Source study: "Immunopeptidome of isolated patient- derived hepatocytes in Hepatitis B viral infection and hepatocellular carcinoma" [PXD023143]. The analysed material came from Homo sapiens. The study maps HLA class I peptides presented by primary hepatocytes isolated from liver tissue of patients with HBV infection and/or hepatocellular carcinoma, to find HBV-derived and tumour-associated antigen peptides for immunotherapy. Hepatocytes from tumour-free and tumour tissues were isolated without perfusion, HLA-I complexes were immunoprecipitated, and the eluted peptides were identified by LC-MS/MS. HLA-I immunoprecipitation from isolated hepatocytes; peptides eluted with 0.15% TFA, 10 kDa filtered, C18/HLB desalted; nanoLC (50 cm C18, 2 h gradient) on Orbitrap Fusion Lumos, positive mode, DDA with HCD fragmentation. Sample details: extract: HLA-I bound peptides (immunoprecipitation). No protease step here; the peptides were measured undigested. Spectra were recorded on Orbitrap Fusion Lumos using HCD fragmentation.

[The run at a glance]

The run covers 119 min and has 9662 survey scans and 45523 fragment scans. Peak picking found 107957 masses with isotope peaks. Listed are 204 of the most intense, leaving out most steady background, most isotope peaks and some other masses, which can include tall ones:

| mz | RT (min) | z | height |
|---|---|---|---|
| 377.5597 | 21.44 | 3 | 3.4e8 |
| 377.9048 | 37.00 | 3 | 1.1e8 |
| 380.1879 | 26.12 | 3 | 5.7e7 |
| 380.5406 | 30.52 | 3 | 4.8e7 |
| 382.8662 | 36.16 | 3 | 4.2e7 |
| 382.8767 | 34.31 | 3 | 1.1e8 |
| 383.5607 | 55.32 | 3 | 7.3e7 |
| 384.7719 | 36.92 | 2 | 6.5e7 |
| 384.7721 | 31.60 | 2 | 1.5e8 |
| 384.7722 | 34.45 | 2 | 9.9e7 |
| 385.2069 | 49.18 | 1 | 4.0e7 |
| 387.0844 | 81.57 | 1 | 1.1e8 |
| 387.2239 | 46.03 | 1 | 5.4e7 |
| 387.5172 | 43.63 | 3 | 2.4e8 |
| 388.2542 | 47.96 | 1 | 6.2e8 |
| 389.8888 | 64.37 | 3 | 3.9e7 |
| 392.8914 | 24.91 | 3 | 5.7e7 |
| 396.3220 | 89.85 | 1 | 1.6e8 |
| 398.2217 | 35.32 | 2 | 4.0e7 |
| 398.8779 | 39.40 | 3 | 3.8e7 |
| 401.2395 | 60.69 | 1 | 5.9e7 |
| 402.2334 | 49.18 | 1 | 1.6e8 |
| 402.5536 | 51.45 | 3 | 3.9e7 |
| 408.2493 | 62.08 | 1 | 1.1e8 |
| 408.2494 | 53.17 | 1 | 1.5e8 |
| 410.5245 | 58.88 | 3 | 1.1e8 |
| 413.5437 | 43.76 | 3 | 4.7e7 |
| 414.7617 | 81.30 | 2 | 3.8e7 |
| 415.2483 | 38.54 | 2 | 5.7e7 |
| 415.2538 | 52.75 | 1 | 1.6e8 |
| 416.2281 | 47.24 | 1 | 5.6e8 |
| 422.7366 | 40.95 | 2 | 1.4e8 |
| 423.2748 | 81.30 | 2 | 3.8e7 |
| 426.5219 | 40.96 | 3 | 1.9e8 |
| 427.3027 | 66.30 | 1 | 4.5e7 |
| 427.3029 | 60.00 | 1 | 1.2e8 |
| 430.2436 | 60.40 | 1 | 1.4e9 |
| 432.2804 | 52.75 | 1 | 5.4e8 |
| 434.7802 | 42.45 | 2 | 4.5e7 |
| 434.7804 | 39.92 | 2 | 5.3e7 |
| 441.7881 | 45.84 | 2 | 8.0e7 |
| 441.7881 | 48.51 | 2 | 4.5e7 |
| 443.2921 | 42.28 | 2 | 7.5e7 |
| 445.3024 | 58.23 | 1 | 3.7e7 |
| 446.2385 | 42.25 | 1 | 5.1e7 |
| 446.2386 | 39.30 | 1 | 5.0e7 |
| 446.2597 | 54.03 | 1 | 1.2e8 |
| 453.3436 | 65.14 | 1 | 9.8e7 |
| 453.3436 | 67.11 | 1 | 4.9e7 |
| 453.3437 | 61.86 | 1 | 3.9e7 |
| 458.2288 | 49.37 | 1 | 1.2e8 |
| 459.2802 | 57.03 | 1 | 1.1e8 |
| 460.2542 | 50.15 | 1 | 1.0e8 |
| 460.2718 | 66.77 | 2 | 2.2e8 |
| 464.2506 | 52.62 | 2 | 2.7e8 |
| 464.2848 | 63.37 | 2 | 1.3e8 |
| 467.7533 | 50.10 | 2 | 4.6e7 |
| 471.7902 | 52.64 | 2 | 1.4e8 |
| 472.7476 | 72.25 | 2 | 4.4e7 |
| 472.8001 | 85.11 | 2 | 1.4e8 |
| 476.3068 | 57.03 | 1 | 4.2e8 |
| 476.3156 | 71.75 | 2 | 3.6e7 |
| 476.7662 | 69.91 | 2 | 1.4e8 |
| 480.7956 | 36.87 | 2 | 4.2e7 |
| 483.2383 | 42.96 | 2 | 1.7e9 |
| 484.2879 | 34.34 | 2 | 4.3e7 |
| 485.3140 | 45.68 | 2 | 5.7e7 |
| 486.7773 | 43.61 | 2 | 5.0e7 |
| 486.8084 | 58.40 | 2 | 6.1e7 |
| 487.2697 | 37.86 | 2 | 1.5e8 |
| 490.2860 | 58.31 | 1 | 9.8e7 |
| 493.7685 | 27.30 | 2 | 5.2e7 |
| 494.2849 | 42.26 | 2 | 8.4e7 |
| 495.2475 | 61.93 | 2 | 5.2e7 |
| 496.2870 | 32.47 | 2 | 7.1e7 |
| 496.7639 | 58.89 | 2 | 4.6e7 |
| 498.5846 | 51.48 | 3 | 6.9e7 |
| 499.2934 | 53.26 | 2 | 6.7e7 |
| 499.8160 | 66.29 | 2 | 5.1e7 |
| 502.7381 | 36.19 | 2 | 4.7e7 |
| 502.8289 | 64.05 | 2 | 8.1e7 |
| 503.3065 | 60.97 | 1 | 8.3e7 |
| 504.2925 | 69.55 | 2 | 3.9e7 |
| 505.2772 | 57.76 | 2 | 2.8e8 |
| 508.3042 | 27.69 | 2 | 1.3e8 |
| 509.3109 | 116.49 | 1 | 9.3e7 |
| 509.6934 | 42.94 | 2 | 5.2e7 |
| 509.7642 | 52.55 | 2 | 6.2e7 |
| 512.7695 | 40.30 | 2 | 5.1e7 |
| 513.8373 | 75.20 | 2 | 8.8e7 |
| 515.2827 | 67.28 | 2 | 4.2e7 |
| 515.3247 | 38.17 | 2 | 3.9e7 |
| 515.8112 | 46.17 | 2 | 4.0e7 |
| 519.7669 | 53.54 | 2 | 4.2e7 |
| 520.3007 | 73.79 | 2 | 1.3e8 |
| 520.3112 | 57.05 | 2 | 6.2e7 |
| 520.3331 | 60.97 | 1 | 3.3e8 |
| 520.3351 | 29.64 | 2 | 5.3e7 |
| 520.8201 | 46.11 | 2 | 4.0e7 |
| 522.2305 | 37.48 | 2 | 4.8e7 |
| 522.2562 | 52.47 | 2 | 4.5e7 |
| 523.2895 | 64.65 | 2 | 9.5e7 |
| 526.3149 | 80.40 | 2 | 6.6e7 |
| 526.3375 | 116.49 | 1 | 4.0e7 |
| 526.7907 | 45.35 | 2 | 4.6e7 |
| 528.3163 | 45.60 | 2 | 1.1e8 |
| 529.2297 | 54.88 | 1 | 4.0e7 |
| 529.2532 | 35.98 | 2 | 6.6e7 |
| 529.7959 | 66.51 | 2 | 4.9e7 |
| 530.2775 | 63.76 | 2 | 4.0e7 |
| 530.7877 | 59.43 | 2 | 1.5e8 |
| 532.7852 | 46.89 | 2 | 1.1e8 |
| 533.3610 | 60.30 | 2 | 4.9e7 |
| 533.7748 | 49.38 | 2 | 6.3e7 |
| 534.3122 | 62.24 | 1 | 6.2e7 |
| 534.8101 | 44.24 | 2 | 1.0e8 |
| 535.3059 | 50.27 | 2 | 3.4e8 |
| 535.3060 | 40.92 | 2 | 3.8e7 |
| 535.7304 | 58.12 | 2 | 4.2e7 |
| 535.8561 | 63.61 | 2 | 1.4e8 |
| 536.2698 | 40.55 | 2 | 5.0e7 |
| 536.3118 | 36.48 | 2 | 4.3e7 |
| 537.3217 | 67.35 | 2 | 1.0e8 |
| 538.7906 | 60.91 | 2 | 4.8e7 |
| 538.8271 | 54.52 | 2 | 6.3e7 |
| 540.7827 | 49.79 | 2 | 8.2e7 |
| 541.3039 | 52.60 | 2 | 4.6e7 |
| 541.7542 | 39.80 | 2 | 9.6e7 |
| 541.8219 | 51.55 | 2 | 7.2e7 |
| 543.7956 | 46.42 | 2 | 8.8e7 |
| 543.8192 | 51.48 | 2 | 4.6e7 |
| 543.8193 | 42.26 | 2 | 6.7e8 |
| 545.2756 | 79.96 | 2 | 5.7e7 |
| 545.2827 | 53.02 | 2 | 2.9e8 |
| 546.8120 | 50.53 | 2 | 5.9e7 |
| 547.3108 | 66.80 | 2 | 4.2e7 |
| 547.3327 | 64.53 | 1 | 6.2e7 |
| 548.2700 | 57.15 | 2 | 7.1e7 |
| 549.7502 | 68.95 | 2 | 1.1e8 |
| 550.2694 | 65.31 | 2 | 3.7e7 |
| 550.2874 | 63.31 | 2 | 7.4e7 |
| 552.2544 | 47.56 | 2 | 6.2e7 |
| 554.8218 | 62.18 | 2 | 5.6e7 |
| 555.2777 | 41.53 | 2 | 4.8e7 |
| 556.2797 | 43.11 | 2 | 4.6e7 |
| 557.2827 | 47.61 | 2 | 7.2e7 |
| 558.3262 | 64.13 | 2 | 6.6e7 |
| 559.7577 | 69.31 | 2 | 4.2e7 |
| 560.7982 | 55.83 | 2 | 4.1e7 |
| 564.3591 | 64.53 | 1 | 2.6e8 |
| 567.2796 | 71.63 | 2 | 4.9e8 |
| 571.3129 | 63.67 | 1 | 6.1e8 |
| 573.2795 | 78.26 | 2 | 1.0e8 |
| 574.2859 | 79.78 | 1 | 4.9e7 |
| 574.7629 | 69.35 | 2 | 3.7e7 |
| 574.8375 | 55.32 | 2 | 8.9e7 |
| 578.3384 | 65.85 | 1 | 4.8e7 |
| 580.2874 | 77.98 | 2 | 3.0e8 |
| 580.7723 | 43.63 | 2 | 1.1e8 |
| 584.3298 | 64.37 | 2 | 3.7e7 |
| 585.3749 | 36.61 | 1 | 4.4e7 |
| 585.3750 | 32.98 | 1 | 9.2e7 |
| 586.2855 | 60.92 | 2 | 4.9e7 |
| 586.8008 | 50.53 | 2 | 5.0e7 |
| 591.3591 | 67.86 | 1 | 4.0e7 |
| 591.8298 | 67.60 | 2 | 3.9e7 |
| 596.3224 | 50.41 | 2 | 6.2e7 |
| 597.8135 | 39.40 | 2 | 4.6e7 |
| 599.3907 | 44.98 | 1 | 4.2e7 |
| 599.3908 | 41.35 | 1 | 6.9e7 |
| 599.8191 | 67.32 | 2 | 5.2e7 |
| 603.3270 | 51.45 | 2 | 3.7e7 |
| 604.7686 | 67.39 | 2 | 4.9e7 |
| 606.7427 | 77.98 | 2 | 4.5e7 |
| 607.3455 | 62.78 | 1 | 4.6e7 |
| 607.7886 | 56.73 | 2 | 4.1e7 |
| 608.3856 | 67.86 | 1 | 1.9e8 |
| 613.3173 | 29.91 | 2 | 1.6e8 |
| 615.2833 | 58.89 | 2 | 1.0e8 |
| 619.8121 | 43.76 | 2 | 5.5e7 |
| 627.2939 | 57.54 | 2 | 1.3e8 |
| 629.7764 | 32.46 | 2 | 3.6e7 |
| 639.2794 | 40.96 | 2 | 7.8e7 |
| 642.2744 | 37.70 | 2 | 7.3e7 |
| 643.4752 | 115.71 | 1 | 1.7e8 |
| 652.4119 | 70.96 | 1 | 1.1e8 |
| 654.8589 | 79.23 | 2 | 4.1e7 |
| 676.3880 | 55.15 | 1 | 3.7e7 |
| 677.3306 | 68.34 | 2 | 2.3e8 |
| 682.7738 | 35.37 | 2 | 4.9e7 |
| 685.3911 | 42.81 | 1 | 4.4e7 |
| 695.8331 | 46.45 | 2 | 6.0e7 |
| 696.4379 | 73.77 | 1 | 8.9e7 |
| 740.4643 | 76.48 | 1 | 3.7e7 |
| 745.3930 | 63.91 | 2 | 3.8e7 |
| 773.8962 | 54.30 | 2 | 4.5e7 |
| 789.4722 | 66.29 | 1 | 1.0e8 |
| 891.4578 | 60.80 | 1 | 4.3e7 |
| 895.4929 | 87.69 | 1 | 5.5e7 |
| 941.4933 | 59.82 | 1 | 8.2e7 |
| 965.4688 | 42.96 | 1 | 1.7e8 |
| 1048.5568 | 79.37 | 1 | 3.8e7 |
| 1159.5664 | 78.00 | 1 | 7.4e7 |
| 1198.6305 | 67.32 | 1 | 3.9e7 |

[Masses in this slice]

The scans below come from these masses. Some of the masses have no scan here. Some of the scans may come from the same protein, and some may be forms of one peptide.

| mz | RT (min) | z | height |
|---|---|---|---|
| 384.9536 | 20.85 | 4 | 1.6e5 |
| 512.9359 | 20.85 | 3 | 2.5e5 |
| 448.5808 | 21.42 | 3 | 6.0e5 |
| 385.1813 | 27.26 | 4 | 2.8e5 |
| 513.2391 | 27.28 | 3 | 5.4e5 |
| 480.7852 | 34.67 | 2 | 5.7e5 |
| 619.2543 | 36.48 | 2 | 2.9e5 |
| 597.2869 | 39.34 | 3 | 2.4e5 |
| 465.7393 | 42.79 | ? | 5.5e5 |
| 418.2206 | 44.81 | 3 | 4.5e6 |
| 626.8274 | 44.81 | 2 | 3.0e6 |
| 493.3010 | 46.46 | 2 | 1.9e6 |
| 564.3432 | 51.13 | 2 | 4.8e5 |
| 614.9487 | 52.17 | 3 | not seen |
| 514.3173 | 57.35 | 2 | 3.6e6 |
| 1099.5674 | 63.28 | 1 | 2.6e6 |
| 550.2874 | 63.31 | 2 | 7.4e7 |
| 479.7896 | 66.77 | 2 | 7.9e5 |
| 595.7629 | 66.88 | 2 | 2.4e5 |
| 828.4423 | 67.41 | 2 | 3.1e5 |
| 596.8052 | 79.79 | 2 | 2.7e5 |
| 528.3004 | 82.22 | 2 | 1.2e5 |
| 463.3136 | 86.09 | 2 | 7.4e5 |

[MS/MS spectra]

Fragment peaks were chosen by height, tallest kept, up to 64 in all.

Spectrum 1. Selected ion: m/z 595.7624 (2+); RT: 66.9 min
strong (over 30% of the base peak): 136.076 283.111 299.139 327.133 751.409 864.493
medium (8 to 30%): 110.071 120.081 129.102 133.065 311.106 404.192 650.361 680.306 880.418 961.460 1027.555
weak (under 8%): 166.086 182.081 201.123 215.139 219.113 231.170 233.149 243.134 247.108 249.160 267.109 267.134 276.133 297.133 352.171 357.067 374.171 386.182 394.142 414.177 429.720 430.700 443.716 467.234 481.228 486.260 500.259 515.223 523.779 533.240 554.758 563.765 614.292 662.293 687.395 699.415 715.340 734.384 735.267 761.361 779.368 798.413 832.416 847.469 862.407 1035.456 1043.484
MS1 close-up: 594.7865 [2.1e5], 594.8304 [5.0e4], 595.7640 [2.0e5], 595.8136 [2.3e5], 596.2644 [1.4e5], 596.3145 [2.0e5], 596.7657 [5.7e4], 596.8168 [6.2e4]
Ion assignments:
136.076 Imm-Y
283.111 a2
311.106 b2
110.071 Imm-H
120.081 Imm-F
880.418 y7
404.192 y3
680.306 y5
166.086 y1
247.108 b2-CH4SO
779.368 y6
515.223 y4-H2O
862.407 y7-H2O
386.182 y3-H2O
563.765 prec-CH4SO++
394.142 b3-H2O
662.293 y5-H2O
267.134 y2
1043.484 y8
761.361 y6-H2O
414.177 int(FEH)
533.240 y4
Possible identities:
1. M[Oxidation]YTVFEHTF (almost certain, 99%)
From: Glycine--tRNA ligase (GARS1, P41250)
Probably mixed in: YYITTRVQF (2+), giving b2 327.133, y5 650.361, y6 751.409, b6 798.413, y7 864.493, y8 1027.555

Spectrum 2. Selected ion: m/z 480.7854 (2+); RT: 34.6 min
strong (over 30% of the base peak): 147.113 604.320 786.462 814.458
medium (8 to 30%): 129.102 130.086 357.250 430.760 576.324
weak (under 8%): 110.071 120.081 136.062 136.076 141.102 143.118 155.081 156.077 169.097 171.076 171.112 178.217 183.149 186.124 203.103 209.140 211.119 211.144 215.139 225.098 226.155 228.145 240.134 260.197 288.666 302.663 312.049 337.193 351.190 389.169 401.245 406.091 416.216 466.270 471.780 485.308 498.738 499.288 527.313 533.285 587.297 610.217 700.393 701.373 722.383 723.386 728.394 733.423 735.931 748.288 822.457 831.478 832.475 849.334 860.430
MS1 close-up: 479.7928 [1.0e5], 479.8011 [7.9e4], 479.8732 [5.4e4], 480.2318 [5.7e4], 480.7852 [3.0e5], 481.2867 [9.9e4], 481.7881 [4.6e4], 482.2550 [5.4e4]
Ion assignments:
604.320 b6
786.462 a8
814.458 b8
147.113 y1
129.102 y1-H2O
357.250 y3
130.086 y1-NH3
576.324 a6
302.663 b6++
351.190 b7++
533.285 b5
733.423 y7
120.081 Imm-F
211.119 b2-NH3
260.197 y2
211.144 int(PL)
183.149 int(PL-CO)
701.373 b7
141.102 int(AP-CO)
471.780 prec-H2O++
587.297 b6-NH3
485.308 y5
228.145 b2
169.097 int(AP)
Possible identities:
1. ARFTGAPLK (almost certain, 99%)
From: Metaxin-1 (MTX1, Q13505)

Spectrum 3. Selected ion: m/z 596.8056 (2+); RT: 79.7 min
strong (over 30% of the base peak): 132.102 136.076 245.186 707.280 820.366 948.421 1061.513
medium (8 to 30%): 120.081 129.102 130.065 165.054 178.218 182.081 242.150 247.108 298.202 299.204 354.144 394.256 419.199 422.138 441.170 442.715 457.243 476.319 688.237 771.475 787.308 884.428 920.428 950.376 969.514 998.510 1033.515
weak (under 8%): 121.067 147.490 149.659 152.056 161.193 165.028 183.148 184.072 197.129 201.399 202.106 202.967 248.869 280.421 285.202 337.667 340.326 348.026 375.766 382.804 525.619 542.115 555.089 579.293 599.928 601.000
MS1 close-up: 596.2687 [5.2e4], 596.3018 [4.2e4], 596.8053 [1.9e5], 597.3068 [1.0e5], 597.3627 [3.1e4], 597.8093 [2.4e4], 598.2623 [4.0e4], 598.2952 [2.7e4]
Ion assignments:
948.421 b7
245.186 y2
820.366 b6
132.102 y1
707.280 b5
1061.513 b8
136.076 Imm-Y
884.428 b7-CH4SO
422.138 b3
1033.515 a8
247.108 a2
354.144 b5++
771.475 y6
920.428 a7
242.150 int(LQ)
Possible identities:
1. [Gln->pyro-Glu]-QYM[Oxidation]ERLQLL (almost certain, 99%)
From: Metaxin-1 (MTX1, Q13505)

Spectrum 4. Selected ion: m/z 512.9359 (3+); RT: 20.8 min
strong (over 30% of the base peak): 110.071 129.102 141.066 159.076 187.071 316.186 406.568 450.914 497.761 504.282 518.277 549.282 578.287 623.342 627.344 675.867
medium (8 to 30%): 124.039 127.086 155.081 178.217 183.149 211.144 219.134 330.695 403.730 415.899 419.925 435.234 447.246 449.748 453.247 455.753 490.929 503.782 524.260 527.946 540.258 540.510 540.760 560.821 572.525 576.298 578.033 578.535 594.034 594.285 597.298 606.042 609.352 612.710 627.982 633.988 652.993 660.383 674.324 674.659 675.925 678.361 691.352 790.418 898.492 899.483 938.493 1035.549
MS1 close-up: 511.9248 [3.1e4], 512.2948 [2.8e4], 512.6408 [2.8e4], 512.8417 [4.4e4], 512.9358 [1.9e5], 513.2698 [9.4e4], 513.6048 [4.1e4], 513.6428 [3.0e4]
Ion assignments:
675.867 y12++
450.914 y12+++
159.076 a2
316.186 y3
627.344 y11++
187.071 b2
110.071 Imm-H
691.352 y6
453.247 y4
435.234 y4-H2O
790.418 y7
660.383 int(PPKTHV)
219.134 y2
Possible identities:
1. ADPPKTHVTHHPIS (almost certain, 99%)
From: HLA class I histocompatibility antigen, B alpha chain (HLA-B, P01889)

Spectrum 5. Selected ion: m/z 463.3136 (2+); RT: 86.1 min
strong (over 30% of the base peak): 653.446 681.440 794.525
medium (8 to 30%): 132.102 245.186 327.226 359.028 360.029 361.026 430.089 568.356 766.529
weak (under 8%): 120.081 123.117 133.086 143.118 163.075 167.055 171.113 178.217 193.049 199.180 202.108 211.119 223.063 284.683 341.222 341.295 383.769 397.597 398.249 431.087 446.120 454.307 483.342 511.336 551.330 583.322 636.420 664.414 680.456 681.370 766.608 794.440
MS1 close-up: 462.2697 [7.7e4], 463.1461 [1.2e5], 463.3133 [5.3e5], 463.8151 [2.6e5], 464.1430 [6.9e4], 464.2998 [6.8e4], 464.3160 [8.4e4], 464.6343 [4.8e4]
Ion assignments:
681.440 b7
653.446 a7
794.525 b8
568.356 b6
766.529 a8
132.102 y1
245.186 y2
284.683 b6++
341.222 b7++
454.307 prec-H2O++
511.336 b5
171.113 int(LG)
211.119 b2-NH3
483.342 a5
398.249 b4
551.330 b6-NH3
143.118 int(LG-CO)
664.414 b7-NH3
Possible identities:
1. ARLGLGLLL (almost certain, 99%)
From: Signal transducer CD24 (CD24, P25063)

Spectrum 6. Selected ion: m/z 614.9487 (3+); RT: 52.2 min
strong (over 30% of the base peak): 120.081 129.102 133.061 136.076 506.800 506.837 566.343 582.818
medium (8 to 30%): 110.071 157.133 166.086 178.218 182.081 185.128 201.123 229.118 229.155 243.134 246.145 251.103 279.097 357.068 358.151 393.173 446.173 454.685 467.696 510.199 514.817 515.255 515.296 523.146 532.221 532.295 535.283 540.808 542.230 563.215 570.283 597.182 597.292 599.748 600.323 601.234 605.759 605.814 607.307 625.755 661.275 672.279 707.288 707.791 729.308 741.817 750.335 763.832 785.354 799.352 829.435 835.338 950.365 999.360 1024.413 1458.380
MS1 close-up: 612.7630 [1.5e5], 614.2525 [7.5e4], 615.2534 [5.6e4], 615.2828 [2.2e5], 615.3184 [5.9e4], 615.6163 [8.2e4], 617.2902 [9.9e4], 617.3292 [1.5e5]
Ion assignments:
133.061 y1
136.076 Imm-Y
950.365 b8
246.145 y2
707.791 b12++ M+1
110.071 Imm-H
625.755 b11++
229.118 y2-NH3
601.234 b5
707.288 b12++
763.832 b13++
835.338 b7
672.279 b6
799.352 b14++
Possible identities:
1. GHDQYAYDGKDYIALN (almost certain, 99%)
From: HLA class I histocompatibility antigen, B alpha chain (HLA-B, P01889)

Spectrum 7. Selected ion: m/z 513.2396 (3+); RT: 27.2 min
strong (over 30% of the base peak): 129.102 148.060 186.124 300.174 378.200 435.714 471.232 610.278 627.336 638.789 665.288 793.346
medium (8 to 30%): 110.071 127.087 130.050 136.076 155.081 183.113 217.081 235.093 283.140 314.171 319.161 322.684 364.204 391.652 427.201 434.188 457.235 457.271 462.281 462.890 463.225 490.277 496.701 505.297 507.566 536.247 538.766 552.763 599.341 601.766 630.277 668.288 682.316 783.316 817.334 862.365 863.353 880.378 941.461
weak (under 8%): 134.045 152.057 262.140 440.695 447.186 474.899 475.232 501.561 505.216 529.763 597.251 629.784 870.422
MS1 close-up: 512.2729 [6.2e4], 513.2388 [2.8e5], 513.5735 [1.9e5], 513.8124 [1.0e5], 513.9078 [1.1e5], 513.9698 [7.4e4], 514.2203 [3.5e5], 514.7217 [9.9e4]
Ion assignments:
435.714 b7++
471.232 b8++
610.278 b10++
638.789 b11++
319.161 y3
507.566 prec-NH3+++
552.763 b9++
136.076 Imm-Y
601.766 b10-NH3++
668.288 y6
434.188 y4
110.071 Imm-H
630.277 b11-NH3++
127.087 b2-NH3++
427.201 b7-NH3++
941.461 b8
262.140 y2
597.251 y5
134.045 y1
870.422 b7
629.784 b11-H2O++
Possible identities:
1. LRGHDQYAYDGKD (almost certain, 99%)
From: HLA class I histocompatibility antigen, B alpha chain (HLA-B, P01889)

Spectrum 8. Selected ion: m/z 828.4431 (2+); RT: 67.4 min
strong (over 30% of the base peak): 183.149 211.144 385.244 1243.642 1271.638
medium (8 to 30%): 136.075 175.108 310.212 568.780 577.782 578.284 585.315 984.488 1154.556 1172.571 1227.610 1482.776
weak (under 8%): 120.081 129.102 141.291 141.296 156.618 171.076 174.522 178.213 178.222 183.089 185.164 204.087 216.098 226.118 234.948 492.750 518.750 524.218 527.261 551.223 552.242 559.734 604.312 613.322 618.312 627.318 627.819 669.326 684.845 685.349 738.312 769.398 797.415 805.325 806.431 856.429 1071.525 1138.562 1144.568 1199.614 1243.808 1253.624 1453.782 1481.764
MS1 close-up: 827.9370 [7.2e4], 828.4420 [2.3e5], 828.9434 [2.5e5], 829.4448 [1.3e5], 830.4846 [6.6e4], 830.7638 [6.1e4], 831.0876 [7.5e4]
Ion assignments:
1271.638 b11
1243.642 a11
211.144 int(PI)
385.244 y4
183.149 int(PI-CO)
1154.556 b10-H2O
1172.571 b10
310.212 int(VPI)
585.315 b4
578.284 b10-H2O++ M+1
577.782 b10-H2O++
1482.776 b13 M+1
984.488 b8
175.108 y2
1253.624 b11-H2O
1481.764 b13
1453.782 a13
627.819 b11-H2O++ M+1
1071.525 b9
1144.568 a10
627.318 b11-H2O++
527.261 b9-H2O++
492.750 b8++
856.429 b7
769.398 b6
684.845 b12++
216.098 int(SQ)
Possible identities:
1. LRWEPSSQSTVPIVG (almost certain, 99%)
From: HLA class I histocompatibility antigen, B alpha chain (HLA-B, P01889)

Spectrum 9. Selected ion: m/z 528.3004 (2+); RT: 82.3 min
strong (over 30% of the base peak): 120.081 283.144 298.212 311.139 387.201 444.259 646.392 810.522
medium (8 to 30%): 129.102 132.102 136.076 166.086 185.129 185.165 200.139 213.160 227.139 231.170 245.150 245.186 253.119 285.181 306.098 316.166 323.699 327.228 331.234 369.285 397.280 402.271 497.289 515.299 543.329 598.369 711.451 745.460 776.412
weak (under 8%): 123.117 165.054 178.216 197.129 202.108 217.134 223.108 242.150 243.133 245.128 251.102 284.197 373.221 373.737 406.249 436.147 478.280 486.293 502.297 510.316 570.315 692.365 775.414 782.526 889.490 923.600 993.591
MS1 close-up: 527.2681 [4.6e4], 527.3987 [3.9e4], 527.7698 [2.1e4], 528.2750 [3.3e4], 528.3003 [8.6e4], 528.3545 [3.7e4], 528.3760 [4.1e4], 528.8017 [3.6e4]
Ion assignments:
283.144 a2
311.139 b2
646.392 y6
120.081 Imm-F
444.259 int(PFAK)
136.076 Imm-Y
323.699 y6++
185.129 y2-H2O
515.299 int(PFAKA)
316.166 int(PFA)
331.234 y3
745.460 y7
132.102 y1
402.271 y4
Possible identities:
1. FYVPFAKAL (almost certain, 98%)
From: Lipid droplet-associated hydrolase (LDAH, Q9H6V9)

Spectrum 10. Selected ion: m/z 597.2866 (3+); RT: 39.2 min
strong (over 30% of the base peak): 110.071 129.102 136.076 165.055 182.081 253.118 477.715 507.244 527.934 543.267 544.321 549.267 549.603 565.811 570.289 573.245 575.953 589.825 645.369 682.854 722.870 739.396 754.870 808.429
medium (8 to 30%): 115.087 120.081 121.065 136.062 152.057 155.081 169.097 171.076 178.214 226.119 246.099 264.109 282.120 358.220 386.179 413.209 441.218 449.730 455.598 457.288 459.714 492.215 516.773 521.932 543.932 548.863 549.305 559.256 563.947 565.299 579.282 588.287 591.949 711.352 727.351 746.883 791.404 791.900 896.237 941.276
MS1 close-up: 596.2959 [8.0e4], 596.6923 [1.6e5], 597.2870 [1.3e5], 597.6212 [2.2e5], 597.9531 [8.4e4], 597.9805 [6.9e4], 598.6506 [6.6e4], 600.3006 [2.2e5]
Ion assignments:
722.870 y12-CH4SO++
136.076 Imm-Y
754.870 y12++
544.321 y5
645.369 y6
808.429 y7
575.953 prec-CH4SO+++
549.603 y13+++ M+1
110.071 Imm-H
549.267 y13+++
573.245 b9++
358.220 y3
120.081 Imm-F
282.120 b3
457.288 y4
264.109 b3-H2O
115.087 y1
791.404 y7-NH3
711.352 y11++
Possible identities:
1. GSHSM[Oxidation]RYFYTSVSRP-[Amidated] (almost certain, 99%)
From: HLA class I histocompatibility antigen, B alpha chain (HLA-B, P01889)

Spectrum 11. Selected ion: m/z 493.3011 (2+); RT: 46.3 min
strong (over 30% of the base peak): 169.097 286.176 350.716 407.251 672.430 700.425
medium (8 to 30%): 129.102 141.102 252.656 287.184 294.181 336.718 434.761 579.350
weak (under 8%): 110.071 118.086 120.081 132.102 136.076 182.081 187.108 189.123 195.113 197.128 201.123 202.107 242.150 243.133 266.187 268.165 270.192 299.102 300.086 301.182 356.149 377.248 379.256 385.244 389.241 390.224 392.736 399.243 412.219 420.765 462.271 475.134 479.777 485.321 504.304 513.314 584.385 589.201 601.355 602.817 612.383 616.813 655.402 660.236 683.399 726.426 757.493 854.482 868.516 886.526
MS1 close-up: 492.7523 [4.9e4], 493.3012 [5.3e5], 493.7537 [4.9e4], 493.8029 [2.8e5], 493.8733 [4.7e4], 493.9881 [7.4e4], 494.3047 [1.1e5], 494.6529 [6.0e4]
Ion assignments:
700.425 b6
672.430 a6
286.176 y3
350.716 b6++
407.251 b3
169.097 int(PA)
579.350 y6
434.761 b8++
252.656 b4++
141.102 int(PA-CO)
294.181 int(PPV)
504.304 b4
189.123 y2
399.243 b7++
379.256 a3
389.241 b3-H2O
868.516 b8
301.182 b5++
118.086 y1
462.271 int(PPVPA)
683.399 b6-NH3
195.113 int(PP)
390.224 b3-NH3
110.071 Imm-H
197.128 int(PV)
385.244 y4
268.165 y3-H2O
601.355 b5
270.192 b2
Possible identities:
1. RLHPPVPAV (almost certain, 99%)
From: Cytochrome P450 4F3 (CYP4F3, Q08477)

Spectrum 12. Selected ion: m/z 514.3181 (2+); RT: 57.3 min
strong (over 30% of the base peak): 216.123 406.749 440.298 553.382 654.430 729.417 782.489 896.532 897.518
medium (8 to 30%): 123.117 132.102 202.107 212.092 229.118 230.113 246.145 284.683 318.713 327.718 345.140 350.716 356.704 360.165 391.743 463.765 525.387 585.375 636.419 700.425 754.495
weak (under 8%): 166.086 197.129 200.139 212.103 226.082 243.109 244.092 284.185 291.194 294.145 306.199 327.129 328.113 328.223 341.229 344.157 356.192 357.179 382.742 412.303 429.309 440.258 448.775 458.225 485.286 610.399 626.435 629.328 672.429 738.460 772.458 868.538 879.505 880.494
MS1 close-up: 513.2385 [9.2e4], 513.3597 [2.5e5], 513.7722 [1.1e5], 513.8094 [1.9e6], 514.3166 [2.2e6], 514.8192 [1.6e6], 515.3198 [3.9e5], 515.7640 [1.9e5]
Ion assignments:
553.382 b5
782.489 b7
440.298 b4
654.430 b6
896.532 b8
246.145 y2
525.387 a5
754.495 a7
636.419 b6-H2O
318.713 b6-H2O++
229.118 y2-NH3
230.113 int(TQ)
391.743 b7++
132.102 y1
327.718 b6++
412.303 a4
626.435 a6
458.225 y4-NH3
243.109 int(QN)
344.157 int(TQN)
879.505 b8-NH3
868.538 a8
356.192 y3-H2O
440.258 b8-NH3++
382.742 b7-H2O++
212.103 int(TQ-H2O)
357.179 y3-NH3
341.229 b3
Possible identities:
1. RLAVITQNI (almost certain, 99%)
From: ATP-dependent translocase ABCB1 (ABCB1, P08183)

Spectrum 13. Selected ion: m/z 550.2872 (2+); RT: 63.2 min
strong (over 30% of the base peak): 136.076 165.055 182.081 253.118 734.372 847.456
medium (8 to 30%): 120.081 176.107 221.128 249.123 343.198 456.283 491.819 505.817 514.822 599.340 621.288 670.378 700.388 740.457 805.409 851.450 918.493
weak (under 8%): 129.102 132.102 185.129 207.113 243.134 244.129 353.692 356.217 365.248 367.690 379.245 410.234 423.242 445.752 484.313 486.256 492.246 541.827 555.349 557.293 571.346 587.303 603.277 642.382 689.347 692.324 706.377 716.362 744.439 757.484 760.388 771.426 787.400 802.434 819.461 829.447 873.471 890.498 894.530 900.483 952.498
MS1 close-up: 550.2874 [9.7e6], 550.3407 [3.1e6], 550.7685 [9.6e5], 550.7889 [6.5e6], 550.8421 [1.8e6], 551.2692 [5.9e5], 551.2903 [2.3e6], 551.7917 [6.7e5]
Ion assignments:
182.081 y1
734.372 b6
253.118 y2
847.456 b7
136.076 Imm-Y
120.081 Imm-F
918.493 b8
221.128 a2
621.288 b5
851.450 y7
249.123 b2
603.277 b5-H2O
819.461 a7
829.447 b7-H2O
952.498 y8
900.483 b8-H2O
716.362 b6-H2O
706.377 a6
492.246 b4
484.313 int(KELL)
486.256 int(DKEL)
185.129 int(LA)
890.498 a8
244.129 int(DK)
243.134 int(EL)
356.217 int(ELL)
367.690 b6++
Possible identities:
1. FTDKELLAY (almost certain, 99%)
From: ATP-dependent translocase ABCB1 (ABCB1, P08183)

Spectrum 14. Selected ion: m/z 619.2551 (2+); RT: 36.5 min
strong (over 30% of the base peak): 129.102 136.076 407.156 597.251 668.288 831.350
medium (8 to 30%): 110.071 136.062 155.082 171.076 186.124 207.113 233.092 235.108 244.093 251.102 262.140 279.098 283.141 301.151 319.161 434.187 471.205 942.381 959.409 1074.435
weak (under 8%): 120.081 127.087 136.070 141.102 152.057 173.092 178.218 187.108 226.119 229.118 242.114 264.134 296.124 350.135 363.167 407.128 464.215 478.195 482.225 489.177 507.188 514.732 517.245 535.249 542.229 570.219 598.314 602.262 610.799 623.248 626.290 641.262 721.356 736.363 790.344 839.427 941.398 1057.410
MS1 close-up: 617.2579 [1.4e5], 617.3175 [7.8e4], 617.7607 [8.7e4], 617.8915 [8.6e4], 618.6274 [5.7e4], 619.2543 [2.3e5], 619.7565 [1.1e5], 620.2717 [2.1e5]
Ion assignments:
136.076 Imm-Y
831.350 y7
407.156 b3
597.251 y5
279.098 y2-H2O
301.151 int(DGK)
244.093 b2
471.205 b8++
464.215 y4-H2O
941.398 b8
350.135 int(AYD)
482.225 y4
623.248 b5-H2O
363.167 int(QYA)
478.195 b4
641.262 b5
Possible identities:
1. DQYAYDGKDY (highly likely, 90%)
From: HLA class I histocompatibility antigen, B alpha chain (HLA-B, P01889)

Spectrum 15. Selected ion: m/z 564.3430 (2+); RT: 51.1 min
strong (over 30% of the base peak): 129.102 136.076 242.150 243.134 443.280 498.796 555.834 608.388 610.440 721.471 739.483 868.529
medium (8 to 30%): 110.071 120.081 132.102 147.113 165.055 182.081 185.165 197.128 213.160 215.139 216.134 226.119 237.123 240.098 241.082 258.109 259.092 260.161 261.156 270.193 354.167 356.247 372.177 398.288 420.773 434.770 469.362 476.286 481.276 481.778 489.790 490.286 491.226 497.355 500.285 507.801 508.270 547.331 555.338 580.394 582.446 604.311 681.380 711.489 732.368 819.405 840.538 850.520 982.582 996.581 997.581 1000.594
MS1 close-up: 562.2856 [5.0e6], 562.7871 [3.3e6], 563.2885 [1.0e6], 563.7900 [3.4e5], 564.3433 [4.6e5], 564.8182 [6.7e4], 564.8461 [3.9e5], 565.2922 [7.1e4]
Ion assignments:
868.529 b7
555.834 prec-NH3++
739.483 b6
498.796 b8++
243.134 y2-NH3
242.150 y2-H2O
610.440 b5
721.471 b6-H2O
997.581 b8 M+1
490.286 b8-NH3++
497.355 b4
996.581 b8
240.098 int(EQ-H2O)
434.770 b7++
850.520 b7-H2O
489.790 b8-H2O++
260.161 y2
241.082 int(EE-H2O)
270.193 b2
398.288 b3
132.102 y1
372.177 y3-NH3
213.160 int(VL)
185.165 int(VL-CO)
582.446 a5
555.338 prec-H2O++
259.092 int(EE)
258.109 int(EQ)
711.489 a6
469.362 a4
Possible identities:
1. RIKVLEEQI (almost certain, 99%)
From: Sorting nexin-4 (SNX4, O95219)

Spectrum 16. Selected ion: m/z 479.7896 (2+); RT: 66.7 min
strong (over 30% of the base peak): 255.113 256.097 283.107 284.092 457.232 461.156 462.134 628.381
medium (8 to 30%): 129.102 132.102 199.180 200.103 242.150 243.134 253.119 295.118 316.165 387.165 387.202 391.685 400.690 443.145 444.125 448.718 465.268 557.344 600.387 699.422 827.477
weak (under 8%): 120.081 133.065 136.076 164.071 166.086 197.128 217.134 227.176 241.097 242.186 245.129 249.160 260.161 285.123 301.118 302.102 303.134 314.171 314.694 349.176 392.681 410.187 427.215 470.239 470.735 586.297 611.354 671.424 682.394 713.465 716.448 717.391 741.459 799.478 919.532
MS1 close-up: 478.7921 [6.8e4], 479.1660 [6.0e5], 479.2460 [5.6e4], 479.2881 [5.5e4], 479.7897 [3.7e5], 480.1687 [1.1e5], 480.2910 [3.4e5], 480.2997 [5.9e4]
Ion assignments:
628.381 b6
132.102 y1
243.134 y2-NH3
557.344 b5
699.422 b7
827.477 b8
242.150 y2-H2O
600.387 a6
671.424 a7
120.081 Imm-F
611.354 b6-NH3
717.391 y7
242.186 b2
314.694 b6++
682.394 b7-NH3
314.171 y3-NH3
260.161 y2
799.478 a8
Possible identities:
1. KLPFAAAQI (almost certain, 99%)
From: Glycine--tRNA ligase (GARS1, P41250)

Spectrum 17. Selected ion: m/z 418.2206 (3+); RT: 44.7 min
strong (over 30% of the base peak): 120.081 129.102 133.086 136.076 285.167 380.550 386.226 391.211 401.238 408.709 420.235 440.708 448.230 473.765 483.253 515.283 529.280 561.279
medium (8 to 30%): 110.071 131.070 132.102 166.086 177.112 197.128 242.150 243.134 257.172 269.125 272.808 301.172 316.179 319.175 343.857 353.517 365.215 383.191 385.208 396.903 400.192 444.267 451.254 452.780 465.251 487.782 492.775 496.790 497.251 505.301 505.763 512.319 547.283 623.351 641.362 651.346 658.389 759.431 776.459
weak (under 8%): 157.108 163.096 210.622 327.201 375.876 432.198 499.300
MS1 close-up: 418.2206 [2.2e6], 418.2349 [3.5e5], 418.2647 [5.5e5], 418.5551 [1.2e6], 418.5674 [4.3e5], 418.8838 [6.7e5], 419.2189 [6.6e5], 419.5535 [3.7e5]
Ion assignments:
440.708 b6++
448.230 b3
285.167 b2
136.076 Imm-Y
420.235 a3
561.279 b8++
641.362 y5-NH3
132.102 y1
497.251 b7++
658.389 y5
243.134 y2-NH3
512.319 y4-NH3
257.172 a2
242.150 y2-H2O
432.198 b6-NH3++
Possible identities:
1. RQYM[Oxidation]ERLQL (almost certain, 99%)
From: Metaxin-1 (MTX1, Q13505)

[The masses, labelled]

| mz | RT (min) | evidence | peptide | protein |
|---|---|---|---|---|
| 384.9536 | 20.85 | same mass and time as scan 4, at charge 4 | ADPPKTHVTHHPIS | HLA-B |
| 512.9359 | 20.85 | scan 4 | ADPPKTHVTHHPIS | HLA-B |
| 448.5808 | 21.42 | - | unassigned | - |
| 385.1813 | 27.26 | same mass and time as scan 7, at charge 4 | LRGHDQYAYDGKD | HLA-B |
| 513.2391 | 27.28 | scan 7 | LRGHDQYAYDGKD | HLA-B |
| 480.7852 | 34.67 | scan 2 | ARFTGAPLK | MTX1 |
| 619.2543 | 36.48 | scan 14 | DQYAYDGKDY | HLA-B |
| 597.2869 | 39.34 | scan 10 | GSHSM[Oxidation]RYFYTSVSRP-[Amidated] | HLA-B |
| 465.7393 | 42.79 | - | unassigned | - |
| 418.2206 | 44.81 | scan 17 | RQYM[Oxidation]ERLQL | MTX1 |
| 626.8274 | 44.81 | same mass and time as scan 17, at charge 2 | RQYM[Oxidation]ERLQL | MTX1 |
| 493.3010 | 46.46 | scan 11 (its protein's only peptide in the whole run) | RLHPPVPAV | CYP4F3 (rests on one peptide) |
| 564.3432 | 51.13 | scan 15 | RIKVLEEQI | SNX4 |
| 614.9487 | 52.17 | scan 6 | GHDQYAYDGKDYIALN | HLA-B |
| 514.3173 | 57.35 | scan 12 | RLAVITQNI | ABCB1 |
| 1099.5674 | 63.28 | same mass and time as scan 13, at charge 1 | FTDKELLAY | ABCB1 |
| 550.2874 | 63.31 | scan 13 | FTDKELLAY | ABCB1 |
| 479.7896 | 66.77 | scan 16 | KLPFAAAQI | GARS1 |
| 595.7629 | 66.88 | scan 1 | M[Oxidation]YTVFEHTF | GARS1 |
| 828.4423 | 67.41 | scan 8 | LRWEPSSQSTVPIVG | HLA-B |
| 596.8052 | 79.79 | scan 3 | [Gln->pyro-Glu]-QYM[Oxidation]ERLQLL | MTX1 |
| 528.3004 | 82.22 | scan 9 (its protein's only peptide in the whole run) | FYVPFAKAL | LDAH (rests on one peptide) |
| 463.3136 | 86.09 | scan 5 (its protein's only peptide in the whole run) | ARLGLGLLL | CD24 (rests on one peptide) |

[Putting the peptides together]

- Scans 1 and 16: 2 peptides of Glycine--tRNA ligase (GARS1, P41250). These scans cover residues 318-326 and 585-593 of its 739 residues.
- Scans 2, 3 and 17: 3 peptides of Metaxin-1 (MTX1, Q13505). These scans cover residues 179-187 and 294-303 of its 466 residues.
- Scans 4, 6, 7, 8, 10 and 14: 6 peptides of HLA class I histocompatibility antigen, B alpha chain (HLA-B, P01889). These scans cover residues 25-39, 134-151, 206-219 and 296-310 of its 362 residues.
- Scans 12 and 13: 2 peptides of ATP-dependent translocase ABCB1 (ABCB1, P08183). These scans cover residues 239-247 and 832-840 of its 1280 residues.